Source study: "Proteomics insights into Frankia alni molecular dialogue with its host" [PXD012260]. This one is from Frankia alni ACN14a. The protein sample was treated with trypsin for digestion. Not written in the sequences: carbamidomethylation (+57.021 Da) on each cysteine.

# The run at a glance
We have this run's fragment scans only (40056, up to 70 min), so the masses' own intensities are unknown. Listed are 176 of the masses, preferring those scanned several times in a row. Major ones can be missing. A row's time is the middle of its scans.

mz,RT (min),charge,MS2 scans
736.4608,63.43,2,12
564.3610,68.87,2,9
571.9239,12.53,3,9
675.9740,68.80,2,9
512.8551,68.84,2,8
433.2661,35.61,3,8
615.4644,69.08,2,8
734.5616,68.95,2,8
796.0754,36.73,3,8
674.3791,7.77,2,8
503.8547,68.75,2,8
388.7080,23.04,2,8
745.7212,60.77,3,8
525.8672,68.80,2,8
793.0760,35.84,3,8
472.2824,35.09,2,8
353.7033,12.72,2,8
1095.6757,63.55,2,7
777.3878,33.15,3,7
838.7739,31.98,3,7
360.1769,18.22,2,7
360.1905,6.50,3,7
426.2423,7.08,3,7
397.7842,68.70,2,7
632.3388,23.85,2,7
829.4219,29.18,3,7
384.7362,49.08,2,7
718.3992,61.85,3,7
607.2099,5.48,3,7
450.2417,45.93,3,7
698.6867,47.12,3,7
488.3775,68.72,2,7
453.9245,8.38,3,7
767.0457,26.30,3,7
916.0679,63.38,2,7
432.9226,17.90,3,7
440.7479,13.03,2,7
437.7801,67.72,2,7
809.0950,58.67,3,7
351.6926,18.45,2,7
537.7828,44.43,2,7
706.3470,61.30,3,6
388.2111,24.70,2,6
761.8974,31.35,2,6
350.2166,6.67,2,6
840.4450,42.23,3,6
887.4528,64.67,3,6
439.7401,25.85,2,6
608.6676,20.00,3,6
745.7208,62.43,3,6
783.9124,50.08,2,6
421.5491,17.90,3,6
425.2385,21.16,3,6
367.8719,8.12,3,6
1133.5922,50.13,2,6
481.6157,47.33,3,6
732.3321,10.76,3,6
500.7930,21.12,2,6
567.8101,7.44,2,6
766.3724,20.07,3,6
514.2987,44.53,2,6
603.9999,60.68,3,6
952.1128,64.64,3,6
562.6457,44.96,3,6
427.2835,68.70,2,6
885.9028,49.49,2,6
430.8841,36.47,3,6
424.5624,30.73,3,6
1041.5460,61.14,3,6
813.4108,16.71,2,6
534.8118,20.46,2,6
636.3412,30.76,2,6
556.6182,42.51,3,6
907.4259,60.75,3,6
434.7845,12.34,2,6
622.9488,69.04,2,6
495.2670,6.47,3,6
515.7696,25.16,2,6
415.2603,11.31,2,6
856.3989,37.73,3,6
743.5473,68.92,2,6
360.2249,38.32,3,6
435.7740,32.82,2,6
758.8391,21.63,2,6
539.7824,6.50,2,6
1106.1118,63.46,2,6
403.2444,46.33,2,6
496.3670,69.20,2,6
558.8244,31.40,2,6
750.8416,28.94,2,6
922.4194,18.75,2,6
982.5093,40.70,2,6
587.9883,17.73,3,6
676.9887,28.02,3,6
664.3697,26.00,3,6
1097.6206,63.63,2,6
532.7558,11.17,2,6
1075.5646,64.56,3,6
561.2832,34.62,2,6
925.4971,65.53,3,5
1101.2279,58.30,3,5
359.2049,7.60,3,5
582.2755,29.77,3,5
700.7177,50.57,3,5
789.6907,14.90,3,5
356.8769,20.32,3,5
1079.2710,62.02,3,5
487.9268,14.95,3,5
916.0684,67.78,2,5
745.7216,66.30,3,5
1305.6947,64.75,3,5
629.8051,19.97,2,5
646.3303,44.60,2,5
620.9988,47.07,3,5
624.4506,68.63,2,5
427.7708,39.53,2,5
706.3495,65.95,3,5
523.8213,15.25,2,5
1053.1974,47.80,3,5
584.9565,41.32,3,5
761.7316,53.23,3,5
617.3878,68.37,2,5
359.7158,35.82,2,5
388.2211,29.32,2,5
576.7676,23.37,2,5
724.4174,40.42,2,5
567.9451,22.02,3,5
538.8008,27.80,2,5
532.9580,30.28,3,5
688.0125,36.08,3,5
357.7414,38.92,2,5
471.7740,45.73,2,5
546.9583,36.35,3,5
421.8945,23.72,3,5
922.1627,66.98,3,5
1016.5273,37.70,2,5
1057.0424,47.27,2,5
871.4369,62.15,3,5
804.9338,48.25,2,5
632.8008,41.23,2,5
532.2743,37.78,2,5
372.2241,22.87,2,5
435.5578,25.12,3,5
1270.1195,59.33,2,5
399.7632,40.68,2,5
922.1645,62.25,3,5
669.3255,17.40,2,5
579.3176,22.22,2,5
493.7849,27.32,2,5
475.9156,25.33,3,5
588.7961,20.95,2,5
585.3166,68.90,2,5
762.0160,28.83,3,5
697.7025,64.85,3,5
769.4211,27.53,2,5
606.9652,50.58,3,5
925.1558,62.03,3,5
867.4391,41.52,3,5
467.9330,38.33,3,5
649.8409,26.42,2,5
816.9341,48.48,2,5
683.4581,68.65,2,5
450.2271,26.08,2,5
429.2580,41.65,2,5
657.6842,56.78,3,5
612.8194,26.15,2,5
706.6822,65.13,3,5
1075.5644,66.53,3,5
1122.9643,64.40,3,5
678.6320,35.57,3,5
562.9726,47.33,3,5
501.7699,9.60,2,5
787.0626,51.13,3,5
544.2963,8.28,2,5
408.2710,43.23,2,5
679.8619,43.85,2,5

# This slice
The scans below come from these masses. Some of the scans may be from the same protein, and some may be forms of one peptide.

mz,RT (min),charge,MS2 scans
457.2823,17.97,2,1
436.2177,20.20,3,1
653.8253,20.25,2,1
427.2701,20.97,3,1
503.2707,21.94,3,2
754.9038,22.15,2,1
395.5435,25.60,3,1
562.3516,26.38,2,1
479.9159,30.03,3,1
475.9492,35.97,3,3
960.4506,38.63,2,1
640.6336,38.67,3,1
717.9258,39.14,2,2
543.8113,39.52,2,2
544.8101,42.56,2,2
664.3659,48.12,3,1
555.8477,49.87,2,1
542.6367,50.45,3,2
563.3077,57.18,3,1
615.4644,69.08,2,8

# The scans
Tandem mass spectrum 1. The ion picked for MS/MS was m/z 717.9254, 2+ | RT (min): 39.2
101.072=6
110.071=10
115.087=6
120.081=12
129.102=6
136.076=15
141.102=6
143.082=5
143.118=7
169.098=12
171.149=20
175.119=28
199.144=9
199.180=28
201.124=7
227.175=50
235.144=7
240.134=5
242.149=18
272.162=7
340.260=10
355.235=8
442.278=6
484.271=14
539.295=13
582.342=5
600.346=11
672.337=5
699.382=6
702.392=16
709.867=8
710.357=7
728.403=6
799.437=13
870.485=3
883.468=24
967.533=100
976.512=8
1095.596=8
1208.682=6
Annotated peaks: 175.119 is y1 +R, 442.278 is y4 +PAV, 600.346 is y6 +GT, 728.403 is y7 +Q, 799.437 is y8 +A, 870.485 is y9 +A, 967.533 is y10 +P, 484.271 is y10^2+, 1095.596 is y11 +Q, 1208.682 is y12 +L, 227.175 is b2 +IL, 340.260 is b3 +L, 582.342 is y6-18, 539.295 is y11-18^2+, 199.180 is a2, 115.087 is internal AA-28, 141.102 is internal PA-28, 143.082 is internal AA, 169.098 is internal PA, 240.134 is internal PAA, 242.149 is internal LQ, 355.235 is internal LLQ, 101.072 is Q immonium
Best match: ILLQPAAQGTPAVR
Confidence: 99%
From: HNH nuclease domain-containing protein (FRAAL3328, Q0RKI6)

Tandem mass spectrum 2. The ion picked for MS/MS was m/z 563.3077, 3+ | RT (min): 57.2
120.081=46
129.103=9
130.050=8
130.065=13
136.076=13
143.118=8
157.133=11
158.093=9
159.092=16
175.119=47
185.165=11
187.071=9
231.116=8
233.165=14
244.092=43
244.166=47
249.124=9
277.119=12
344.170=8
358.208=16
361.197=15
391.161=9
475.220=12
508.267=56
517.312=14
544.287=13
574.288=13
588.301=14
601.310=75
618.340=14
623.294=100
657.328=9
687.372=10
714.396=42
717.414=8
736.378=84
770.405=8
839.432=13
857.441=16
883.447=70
Annotated peaks: 244.166 is y2 +PK, 544.287 is y4 +WN, 601.310 is y5 +G, 714.396 is y6 +I, 358.208 is b3 +IPF, 588.301 is b5 +TE, 687.372 is b6 +V, 129.103 is y1-18, 770.405 is b7-18, 857.441 is b8-18, 475.220 is internal PFTE, 574.288 is internal PFTEV, 120.081 is F immonium, 159.092 is W immonium
Best match: IPFTEVTSVIGWNPK
Confidence: 99%
From: HNH nuclease domain-containing protein (FRAAL3328, Q0RKI6)

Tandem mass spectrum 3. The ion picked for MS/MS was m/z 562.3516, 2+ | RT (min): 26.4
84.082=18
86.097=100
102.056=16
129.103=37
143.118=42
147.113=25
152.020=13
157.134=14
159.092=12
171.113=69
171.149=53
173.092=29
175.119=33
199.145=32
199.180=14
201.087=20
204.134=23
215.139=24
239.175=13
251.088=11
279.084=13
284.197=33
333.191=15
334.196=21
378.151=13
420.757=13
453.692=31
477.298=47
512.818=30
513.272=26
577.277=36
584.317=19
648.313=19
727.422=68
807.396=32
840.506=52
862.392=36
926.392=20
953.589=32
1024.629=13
Annotated peaks: 147.113 is y1 +K, 204.134 is y2 +G, 727.422 is y7, 840.506 is y8 +I, 420.757 is y8^2+, 953.589 is y9 +L, 477.298 is y9^2+, 1024.629 is y10 +A, 512.818 is y10^2+, 171.113 is b2 +VA, 284.197 is b3 +L, 129.103 is y1-18, 143.118 is a2, 84.082 is K-17 immonium, 86.097 is L/I immonium
Best match: VALIGRPNVGK
Confidence: 99%
From: GTPase Der (der, Q0RNI4)

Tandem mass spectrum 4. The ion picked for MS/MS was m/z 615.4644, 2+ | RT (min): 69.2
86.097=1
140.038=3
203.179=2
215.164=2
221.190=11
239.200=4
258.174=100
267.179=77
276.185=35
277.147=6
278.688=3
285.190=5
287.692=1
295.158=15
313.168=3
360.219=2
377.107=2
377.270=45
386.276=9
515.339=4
Annotated peaks: none made
Best match: unassigned

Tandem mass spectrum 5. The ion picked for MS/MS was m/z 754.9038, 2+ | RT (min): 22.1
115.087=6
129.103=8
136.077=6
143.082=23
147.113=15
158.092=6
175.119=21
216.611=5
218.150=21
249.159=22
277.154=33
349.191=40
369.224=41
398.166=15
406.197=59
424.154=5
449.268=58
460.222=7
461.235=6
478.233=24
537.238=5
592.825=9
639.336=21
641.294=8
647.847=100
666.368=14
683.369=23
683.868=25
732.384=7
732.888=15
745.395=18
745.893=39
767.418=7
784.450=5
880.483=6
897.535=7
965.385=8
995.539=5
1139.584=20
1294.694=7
Annotated peaks: 175.119 is y1 +R, 369.224 is y3 +PP, 784.450 is y7, 897.535 is y8 +L, 449.268 is y8^2+, 1294.694 is y12, 647.847 is y12^2+, 683.369 is y13^2+ +A, 143.082 is b2 +AA, 1139.584 is b12, 158.092 is y1-17, 666.368 is y6-17, 767.418 is y7-17, 995.539 is y9-17, 639.336 is y12-17^2+, 115.087 is a2, 745.395 is parent-18^2+, 745.893 is parent-17^2+, 398.166 is internal PNAD, 683.868 is y13^2+ isotope
Best match: AAAPNADLTGTRPPR as its M+1 isotope
Confidence: 90%
From: Oxidoreductase (FRAAL3794, Q0RJ75)

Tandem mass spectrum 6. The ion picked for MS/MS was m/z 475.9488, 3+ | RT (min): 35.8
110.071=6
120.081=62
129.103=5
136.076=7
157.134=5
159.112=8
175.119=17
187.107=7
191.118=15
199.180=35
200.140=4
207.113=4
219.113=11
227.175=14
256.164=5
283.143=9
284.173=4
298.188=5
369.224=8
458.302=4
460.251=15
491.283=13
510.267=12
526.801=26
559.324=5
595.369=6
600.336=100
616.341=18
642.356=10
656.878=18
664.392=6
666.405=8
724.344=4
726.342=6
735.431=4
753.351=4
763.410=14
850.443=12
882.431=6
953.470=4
Annotated peaks: 175.119 is y1 +R, 369.224 is y3 +PP, 491.283 is y9^2+, 526.801 is y10^2+ +A, 600.336 is y11^2+ +F, 656.878 is y12^2+ +L, 227.175 is b2 +IL, 664.392 is y6-17, 735.431 is y7-17, 199.180 is a2, 191.118 is internal FA-28, 219.113 is internal FA, 120.081 is F immonium
Best match: ILFATQAGVRPPR
Confidence: 99%
From: GTPase Der (der, Q0RNI4)
Likely co-fragmented peptide: VSFGVGVER (2+), giving 187.107 is b2, 460.251 is y4, 559.324 is y5, 616.341 is y6, 763.410 is y7, 850.443 is y8

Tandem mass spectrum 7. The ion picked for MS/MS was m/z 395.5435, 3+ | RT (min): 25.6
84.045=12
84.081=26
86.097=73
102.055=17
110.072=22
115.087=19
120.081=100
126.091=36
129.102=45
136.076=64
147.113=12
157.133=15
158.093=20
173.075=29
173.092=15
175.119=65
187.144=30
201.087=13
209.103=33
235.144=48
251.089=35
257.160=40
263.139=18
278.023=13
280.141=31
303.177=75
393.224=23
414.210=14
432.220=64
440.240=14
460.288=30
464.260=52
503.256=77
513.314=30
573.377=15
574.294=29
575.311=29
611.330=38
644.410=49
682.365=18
Annotated peaks: 175.119 is y1 +R, 303.177 is y3 +GA, 432.220 is y4 +E, 503.256 is y5 +A, 574.294 is y6 +A, 209.103 is b2 +AH, 280.141 is b3 +A, 393.224 is b4 +L, 464.260 is b5 +A, 611.330 is b6 +F, 682.365 is b7 +A, 158.093 is y1-17, 414.210 is y4-18, 173.092 is internal AE-28, 201.087 is internal AE, 84.045 is E-18 immonium, 86.097 is L/I immonium, 102.055 is E immonium, 110.072 is H immonium, 120.081 is F immonium
Best match: AHALAFAAEGAR
Confidence: 99%
From: Oxidoreductase (FRAAL3794, Q0RJ75)

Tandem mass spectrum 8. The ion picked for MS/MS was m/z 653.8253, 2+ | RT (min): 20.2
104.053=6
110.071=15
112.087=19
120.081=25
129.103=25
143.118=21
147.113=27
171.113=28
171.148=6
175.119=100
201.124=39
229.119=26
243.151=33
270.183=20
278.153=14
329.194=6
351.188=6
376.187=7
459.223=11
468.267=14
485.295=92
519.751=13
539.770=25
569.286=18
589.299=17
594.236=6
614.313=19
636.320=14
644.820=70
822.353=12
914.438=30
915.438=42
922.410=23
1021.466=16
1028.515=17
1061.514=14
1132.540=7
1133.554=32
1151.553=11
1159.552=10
Annotated peaks: 175.119 is y1 +R, 485.295 is y4 +GPR, 351.188 is y6^2+ +TD, 539.770 is y9^2+ +FTE, 589.299 is y10^2+ +V, 229.119 is b2 +EV, 376.187 is b3 +F, 822.353 is b7, 1132.540 is b10 +GPR, 468.267 is y4-17, 914.438 is y8-17, 459.223 is b4-18, 201.124 is a2, 644.820 is parent-18^2+, 112.087 is R-17 immonium, 120.081 is F immonium
Best match: EVFTETDGPRR
Confidence: 99%
From: GTPase Der (der, Q0RNI4)

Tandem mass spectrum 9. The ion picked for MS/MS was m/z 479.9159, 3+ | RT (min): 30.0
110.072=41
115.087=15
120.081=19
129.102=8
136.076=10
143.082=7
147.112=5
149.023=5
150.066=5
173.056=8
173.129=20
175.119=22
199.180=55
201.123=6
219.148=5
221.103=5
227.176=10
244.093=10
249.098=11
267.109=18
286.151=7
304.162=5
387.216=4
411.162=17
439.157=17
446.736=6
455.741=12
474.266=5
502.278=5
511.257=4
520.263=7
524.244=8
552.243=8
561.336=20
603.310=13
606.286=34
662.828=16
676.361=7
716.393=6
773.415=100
Annotated peaks: 175.119 is y1 +R, 561.336 is y5, 676.361 is y6 +D, 773.415 is y7 +P, 387.216 is y7^2+, 455.741 is y8^2+ +H, 520.263 is y9^2+ +E, 606.286 is y11^2+ +GD, 662.828 is y12^2+ +L, 227.176 is b2 +LL, 446.736 is y8-18^2+, 511.257 is y9-18^2+, 199.180 is a2, 249.098 is internal EH-18, 267.109 is internal EH, 439.157 is internal GDEH, 110.072 is H immonium
Best match: LLGDEHPDTLTAR
Confidence: 99%
From: ATP/GTP binding protein (Partial match) (FRAAL0472, Q0RTF2)
Likely co-fragmented peptide: DGAIEIEGR (2+), giving 173.056 is b2, 244.093 is b3, 474.266 is y4, 603.310 is y5, 716.393 is y6

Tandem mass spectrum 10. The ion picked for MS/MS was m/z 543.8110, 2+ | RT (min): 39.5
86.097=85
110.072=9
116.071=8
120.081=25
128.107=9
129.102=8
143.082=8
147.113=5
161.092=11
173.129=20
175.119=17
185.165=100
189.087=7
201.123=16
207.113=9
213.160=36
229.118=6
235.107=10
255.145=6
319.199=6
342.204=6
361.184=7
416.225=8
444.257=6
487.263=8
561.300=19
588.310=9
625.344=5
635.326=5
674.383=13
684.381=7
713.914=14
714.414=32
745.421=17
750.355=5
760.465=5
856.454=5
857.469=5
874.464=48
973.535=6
Annotated peaks: 175.119 is y1 +R, 361.184 is y3 +GE, 561.300 is y5 +SL, 674.383 is y6 +I, 745.421 is y7 +A, 874.464 is y8 +E, 973.535 is y9 +V, 213.160 is b2 +IV, 342.204 is b3 +E, 856.454 is y8-18, 185.165 is a2, 173.129 is internal IS-28, 201.123 is internal IS, 229.118 is internal VE, 86.097 is L/I immonium
Best match: IVEAISLGER
Confidence: 99%
From: ATP/GTP binding protein (Partial match) (FRAAL0472, Q0RTF2)

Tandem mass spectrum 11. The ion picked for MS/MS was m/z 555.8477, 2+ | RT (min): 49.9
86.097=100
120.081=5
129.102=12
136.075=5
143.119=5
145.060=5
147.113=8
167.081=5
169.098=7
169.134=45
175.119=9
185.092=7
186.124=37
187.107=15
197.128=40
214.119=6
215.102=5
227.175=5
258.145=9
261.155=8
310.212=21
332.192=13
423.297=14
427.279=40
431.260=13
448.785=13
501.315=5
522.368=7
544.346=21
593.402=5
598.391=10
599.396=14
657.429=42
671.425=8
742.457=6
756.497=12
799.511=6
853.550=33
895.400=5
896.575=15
Annotated peaks: 147.113 is y1 +K, 261.155 is y2 +N, 332.192 is y3 +A, 431.260 is y4 +V, 544.346 is y5 +L, 657.429 is y6 +I, 756.497 is y7 +V, 853.550 is y8 +P, 427.279 is y8^2+, 145.060 is b2 +SG, 258.145 is b3 +L, 129.102 is y1-18, 169.134 is internal PV-28, 197.128 is internal PV, 227.175 is internal IL, 310.212 is internal LPV, 423.297 is internal LPVI, 522.368 is internal PVILV, 593.402 is internal PVILVA, 86.097 is L/I immonium
Best match: SGLPVILVANK
Confidence: 99%
From: GTPase Der (der, Q0RNI4)

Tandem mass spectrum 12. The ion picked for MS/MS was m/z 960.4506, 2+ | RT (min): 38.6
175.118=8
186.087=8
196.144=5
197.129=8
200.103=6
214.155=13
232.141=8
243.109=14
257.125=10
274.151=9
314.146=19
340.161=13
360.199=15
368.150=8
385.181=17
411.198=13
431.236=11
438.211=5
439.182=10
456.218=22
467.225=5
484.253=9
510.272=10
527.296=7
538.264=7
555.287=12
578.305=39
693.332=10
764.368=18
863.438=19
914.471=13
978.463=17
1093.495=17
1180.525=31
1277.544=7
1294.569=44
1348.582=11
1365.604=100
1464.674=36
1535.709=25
Annotated peaks: 175.118 is y1 +R, 232.141 is y2 +G, 360.199 is y4 +GA, 431.236 is y5 +A, 578.305 is y6 +F, 693.332 is y7 +D, 764.368 is y8 +A, 863.438 is y9 +V, 978.463 is y10 +D, 1093.495 is y11 +D, 1180.525 is y12 +S, 1294.569 is y13 +N, 1365.604 is y14 +A, 1464.674 is y15 +V, 1535.709 is y16 +A, 200.103 is b3 +AAG, 257.125 is b4 +G, 385.181 is b5 +Q, 456.218 is b6 +A, 555.287 is b7 +V, 1277.544 is y13-17, 1348.582 is y14-17, 438.211 is b6-18, 538.264 is b7-17, 527.296 is a7, 186.087 is internal GQ, 243.109 is internal GGQ, 314.146 is internal AGGQ
Best match: AAGGQAVANSDDVADFAGAGR
Confidence: 99%
From: Oxidoreductase (FRAAL3794, Q0RJ75)

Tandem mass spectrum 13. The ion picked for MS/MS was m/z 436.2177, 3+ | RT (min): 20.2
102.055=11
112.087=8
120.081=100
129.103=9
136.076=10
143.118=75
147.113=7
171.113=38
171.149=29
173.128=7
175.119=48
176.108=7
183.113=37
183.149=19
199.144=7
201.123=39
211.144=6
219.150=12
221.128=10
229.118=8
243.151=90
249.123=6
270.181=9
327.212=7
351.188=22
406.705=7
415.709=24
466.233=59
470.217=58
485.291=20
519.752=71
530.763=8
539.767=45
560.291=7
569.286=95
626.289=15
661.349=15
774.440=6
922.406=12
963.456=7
The same neutral mass as scan 8, at another charge and at about the same time. Shared peaks include scan 8's b2, y1, y4, y6^2+ and y9^2+.
Annotated peaks: 175.119 is y1 +R, 485.291 is y4 +GPR, 243.151 is y4^2+, 351.188 is y6^2+ +TD, 415.709 is y7^2+ +E, 466.233 is y8^2+ +T, 539.767 is y9^2+ +F, 229.118 is b2 +EV, 406.705 is y7-18^2+, 530.763 is y9-18^2+, 102.055 is a1, 201.123 is a2, 221.128 is internal FT-28, 249.123 is internal FT, 112.087 is R-17 immonium, 120.081 is F immonium
Best match: EVFTETDGPRR
Confidence: 99%
From: GTPase Der (der, Q0RNI4)

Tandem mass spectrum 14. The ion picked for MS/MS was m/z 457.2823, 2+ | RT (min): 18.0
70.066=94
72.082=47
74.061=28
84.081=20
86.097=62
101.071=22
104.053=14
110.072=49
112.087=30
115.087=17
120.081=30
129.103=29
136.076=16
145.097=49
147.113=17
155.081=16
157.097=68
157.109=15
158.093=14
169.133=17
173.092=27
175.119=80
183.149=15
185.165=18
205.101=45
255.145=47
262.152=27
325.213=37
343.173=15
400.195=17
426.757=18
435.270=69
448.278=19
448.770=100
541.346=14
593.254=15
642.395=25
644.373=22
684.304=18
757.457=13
Annotated peaks: 175.119 is y1 +R, 644.373 is y6, 757.457 is y7 +I, 541.346 is b5, 642.395 is b6 +T, 157.109 is y1-18, 158.093 is y1-17, 255.145 is y2-17, 448.278 is parent-18^2+, 448.770 is parent-17^2+, 70.066 is P immonium, 74.061 is T immonium, 86.097 is L/I immonium, 112.087 is R-17 immonium
Best match: RITGLTPR
Confidence: 99%
From: Small ribosomal subunit protein bS18A (rpsR1, Q0RTD6)

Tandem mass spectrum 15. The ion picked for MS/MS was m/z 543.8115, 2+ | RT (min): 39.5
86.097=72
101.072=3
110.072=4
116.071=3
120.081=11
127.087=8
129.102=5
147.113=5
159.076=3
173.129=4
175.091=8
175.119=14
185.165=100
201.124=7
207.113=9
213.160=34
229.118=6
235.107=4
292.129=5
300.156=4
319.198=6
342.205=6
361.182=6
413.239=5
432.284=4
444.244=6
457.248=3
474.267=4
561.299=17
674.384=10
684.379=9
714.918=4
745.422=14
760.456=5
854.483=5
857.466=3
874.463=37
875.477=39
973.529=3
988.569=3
The same precursor as scan 10 and at about the same time. Shared peaks include that scan's b3, y1, y3, y5, y6, y7, y8 and y9.
Annotated peaks: 175.119 is y1 +R, 361.182 is y3 +GE, 474.267 is y4 +L, 561.299 is y5 +S, 674.384 is y6 +I, 745.422 is y7 +A, 874.463 is y8 +E, 973.529 is y9 +V, 213.160 is b2 +IV, 342.205 is b3 +E, 413.239 is b4 +A, 185.165 is a2, 173.129 is internal IS-28, 201.124 is internal IS, 229.118 is internal VE, 300.156 is internal VEA, 86.097 is L/I immonium
Best match: IVEAISLGER
Confidence: 99%
From: ATP/GTP binding protein (Partial match) (FRAAL0472, Q0RTF2)

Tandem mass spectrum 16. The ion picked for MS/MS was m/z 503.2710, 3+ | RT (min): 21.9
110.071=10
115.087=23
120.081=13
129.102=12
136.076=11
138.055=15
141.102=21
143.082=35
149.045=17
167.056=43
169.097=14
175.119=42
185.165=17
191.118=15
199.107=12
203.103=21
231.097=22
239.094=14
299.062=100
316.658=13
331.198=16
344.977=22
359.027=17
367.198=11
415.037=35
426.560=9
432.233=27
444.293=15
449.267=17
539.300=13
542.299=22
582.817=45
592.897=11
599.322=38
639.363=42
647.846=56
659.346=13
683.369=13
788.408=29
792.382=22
Annotated peaks: 175.119 is y1 +R, 449.267 is y8^2+, 542.299 is y10^2+ +AD, 599.322 is y11^2+ +N, 647.846 is y12^2+ +P, 432.233 is y12^3+, 683.369 is y13^2+ +A, 143.082 is b2 +AA, 115.087 is a2
Best match: AAAPNADLTGTRPPR
Confidence: 90%
From: Oxidoreductase (FRAAL3794, Q0RJ75)

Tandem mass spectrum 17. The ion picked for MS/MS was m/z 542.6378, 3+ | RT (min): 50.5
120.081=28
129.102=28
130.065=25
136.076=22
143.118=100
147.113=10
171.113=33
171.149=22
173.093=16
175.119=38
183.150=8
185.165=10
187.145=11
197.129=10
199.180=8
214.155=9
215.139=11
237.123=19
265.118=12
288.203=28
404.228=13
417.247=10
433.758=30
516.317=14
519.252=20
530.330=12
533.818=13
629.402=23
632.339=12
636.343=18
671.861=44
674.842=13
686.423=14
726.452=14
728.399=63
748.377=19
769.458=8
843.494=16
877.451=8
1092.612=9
Annotated peaks: 175.119 is y1 +R, 288.203 is y2 +L, 417.247 is y3 +E, 516.317 is y4 +V, 629.402 is y5 +L, 726.452 is y6 +P, 636.343 is y10^2+, 671.861 is y11^2+ +A, 728.399 is y12^2+ +L, 171.113 is b2 +GL, 143.118 is a2
Best match: GLLAMREEPLVELR
Confidence: 90%
From: Uncharacterized protein (FRAAL2646, Q0RMF9)

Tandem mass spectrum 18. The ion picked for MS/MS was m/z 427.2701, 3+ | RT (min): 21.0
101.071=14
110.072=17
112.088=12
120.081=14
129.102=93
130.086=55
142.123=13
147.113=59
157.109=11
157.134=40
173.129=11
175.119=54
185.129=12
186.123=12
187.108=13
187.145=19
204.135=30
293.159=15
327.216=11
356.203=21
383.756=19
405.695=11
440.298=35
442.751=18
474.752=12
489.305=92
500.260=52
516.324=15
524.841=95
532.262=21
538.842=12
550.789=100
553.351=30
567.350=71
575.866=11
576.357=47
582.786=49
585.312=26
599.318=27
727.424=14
Relative to scan 3, this peptide measures about 156.10 Da heavier. Shared peaks include scan 3's y1, y2 and y7. Shifted by that mass: that scan's b2 to 327.216 (b3 here), b3 to 440.298 (b4 here).
Annotated peaks: 147.113 is y1 +K, 204.135 is y2 +G, 727.424 is y7, 327.216 is b3 +RVA, 440.298 is b4 +L, 383.756 is b7^2+ +IGR, 489.305 is b9^2+ +PN, 538.842 is b10^2+ +V, 567.350 is b11^2+ +G, 129.102 is y1-18, 130.086 is y1-17, 186.123 is y2-18, 187.108 is y2-17, 112.088 is R-17 immonium
Best match: RVALIGRPNVGK
Confidence: 99%
From: GTPase Der (der, Q0RNI4)

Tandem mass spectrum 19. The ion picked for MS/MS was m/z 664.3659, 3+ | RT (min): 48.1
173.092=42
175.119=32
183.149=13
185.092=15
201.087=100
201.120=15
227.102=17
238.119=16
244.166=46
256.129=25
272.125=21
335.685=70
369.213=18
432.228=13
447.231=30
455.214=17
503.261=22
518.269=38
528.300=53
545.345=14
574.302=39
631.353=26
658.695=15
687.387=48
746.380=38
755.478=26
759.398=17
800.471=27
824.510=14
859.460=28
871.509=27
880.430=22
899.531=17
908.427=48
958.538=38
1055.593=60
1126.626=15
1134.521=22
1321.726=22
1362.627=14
Annotated peaks: 175.119 is y1 +R, 545.345 is y5, 755.478 is y7 +PI, 899.531 is y9 +GS, 1321.726 is y13, 335.685 is b5^2+, 759.398 is b14^2+, 859.460 is b16^2+ +IS, 658.695 is parent-17^3+, 369.213 is internal SPIA
Best match: RLREDFGFAGSPIAISVR
Confidence: 90%
From: GTPase Der (der, Q0RNI4)

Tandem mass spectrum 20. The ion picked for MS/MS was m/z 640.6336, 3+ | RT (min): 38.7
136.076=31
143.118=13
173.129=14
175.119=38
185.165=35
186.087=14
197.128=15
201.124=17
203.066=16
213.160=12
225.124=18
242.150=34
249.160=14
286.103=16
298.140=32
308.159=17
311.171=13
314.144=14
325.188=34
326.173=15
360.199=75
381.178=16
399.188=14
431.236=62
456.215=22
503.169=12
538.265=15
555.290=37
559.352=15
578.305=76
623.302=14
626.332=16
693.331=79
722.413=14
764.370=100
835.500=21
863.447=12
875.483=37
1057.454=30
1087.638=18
The same neutral mass as scan 12, at another charge and at about the same time. The peaks in common include scan 12's b7, y1, y4, y5, y6, y7 and y8.
Annotated peaks: 175.119 is y1 +R, 360.199 is y4 +GAG, 431.236 is y5 +A, 578.305 is y6 +F, 693.331 is y7 +D, 764.370 is y8 +A, 555.290 is b7, 626.332 is b8 +A, 1057.454 is b12, 538.265 is b7-17, 186.087 is internal GQ, 203.066 is internal SD, 242.150 is internal AVA, 314.144 is internal AGGQ
Best match: AAGGQAVANSDDVADFAGAGR
Confidence: 99%
From: Oxidoreductase (FRAAL3794, Q0RJ75)

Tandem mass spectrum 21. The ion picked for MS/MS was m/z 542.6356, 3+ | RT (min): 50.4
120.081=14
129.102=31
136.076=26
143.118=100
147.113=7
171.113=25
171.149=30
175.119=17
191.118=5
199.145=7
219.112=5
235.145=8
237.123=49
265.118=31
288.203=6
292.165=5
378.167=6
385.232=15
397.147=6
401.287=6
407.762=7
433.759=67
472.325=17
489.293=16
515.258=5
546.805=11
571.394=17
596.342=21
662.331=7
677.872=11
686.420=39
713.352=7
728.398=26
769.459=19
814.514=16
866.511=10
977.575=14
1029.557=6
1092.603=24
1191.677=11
Annotated peaks: 175.119 is y1 +R, 288.203 is y2 +L, 401.287 is y3 +L, 472.325 is y4 +A, 571.394 is y5 +V, 686.420 is y6 +D, 814.514 is y7 +K, 407.762 is y7^2+, 977.575 is y8 +Y, 489.293 is y8^2+, 1092.603 is y9 +D, 546.805 is y9^2+, 1191.677 is y10 +V, 596.342 is y10^2+, 677.872 is y11^2+ +Y, 728.398 is y12^2+ +T, 171.113 is b2 +GI, 143.118 is a2, 237.123 is internal TY-28, 265.118 is internal TY, 292.165 is internal YK, 378.167 is internal YVD, 136.076 is Y immonium
Best match: GITYVDYKDVALLR
Confidence: 99%
From: Small ribosomal subunit protein bS18A (rpsR1, Q0RTD6)

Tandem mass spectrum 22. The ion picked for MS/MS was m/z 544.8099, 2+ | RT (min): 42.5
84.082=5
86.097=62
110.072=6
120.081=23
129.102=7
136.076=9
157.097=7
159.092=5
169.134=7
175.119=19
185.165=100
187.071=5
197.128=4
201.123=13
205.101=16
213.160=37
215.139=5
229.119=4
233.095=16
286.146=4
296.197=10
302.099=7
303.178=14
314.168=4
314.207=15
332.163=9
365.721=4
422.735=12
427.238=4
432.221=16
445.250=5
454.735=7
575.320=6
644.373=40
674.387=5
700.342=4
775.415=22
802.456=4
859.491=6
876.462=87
Annotated peaks: 175.119 is y1 +R, 303.178 is y3 +AG, 432.221 is y4 +E, 644.373 is y6 +VI, 775.415 is y7 +M, 876.462 is y8 +T, 213.160 is b2 +VI, 314.207 is b3 +T, 445.250 is b4 +M, 296.197 is b3-18, 427.238 is b4-18, 185.165 is a2, 197.128 is internal IT-18, 205.101 is internal TM-28, 215.139 is internal IT, 233.095 is internal TM, 332.163 is internal TMV, 86.097 is L/I immonium
Best match: VITMVIEAGR
Confidence: 99%
From: GTPase Der (der, Q0RNI4)

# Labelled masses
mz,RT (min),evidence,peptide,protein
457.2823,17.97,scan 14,RITGLTPR,rpsR1
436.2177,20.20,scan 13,EVFTETDGPRR,der
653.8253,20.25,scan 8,EVFTETDGPRR,der
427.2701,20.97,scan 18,RVALIGRPNVGK,der
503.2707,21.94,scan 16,AAAPNADLTGTRPPR,Oxidoreductase (Q0RJ75)
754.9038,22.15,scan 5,AAAPNADLTGTRPPR as its M+1 isotope,Oxidoreductase (Q0RJ75)
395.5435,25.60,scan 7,AHALAFAAEGAR,Oxidoreductase (Q0RJ75)
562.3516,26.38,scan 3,VALIGRPNVGK,der
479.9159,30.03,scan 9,LLGDEHPDTLTAR,ATP/GTP binding protein (Partial match) (Q0RTF2)
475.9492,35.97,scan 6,ILFATQAGVRPPR,der
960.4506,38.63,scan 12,AAGGQAVANSDDVADFAGAGR,Oxidoreductase (Q0RJ75)
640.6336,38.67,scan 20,AAGGQAVANSDDVADFAGAGR,Oxidoreductase (Q0RJ75)
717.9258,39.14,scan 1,ILLQPAAQGTPAVR,HNH nuclease domain-containing protein (Q0RKI6)
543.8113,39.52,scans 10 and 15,IVEAISLGER,ATP/GTP binding protein (Partial match) (Q0RTF2)
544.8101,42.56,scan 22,VITMVIEAGR,der
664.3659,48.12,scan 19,RLREDFGFAGSPIAISVR,der
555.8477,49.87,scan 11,SGLPVILVANK,der
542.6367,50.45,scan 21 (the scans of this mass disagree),GITYVDYKDVALLR,rpsR1
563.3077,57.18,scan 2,IPFTEVTSVIGWNPK,HNH nuclease domain-containing protein (Q0RKI6)
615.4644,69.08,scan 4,not assigned,-

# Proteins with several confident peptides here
- Scans 1 and 2: 2 peptides of HNH nuclease domain-containing protein (FRAAL3328, Q0RKI6). These scans cover residues 3-16 and 130-144 of its 338 residues.
- Scans 3, 6, 8, 11, 13, 18, 19 and 22: 7 peptides of GTPase Der (der, Q0RNI4). These scans cover residues 168-178, 227-248, 338-347, 440-452 and 472-489 of its 502 residues.
- Scans 5, 7, 12, 16 and 20: 3 peptides of Oxidoreductase (FRAAL3794, Q0RJ75). These scans cover residues 22-33, 62-82 and 288-302 of its 308 residues.
- Scans 9, 10 and 15: 2 peptides of ATP/GTP binding protein (Partial match) (FRAAL0472, Q0RTF2). These scans cover residues 585-594 and 728-740 of its 1212 residues.
- Scans 14 and 21: 2 peptides of Small ribosomal subunit protein bS18A (rpsR1, Q0RTD6). These scans cover residues 22-35 and 48-55 of its 84 residues.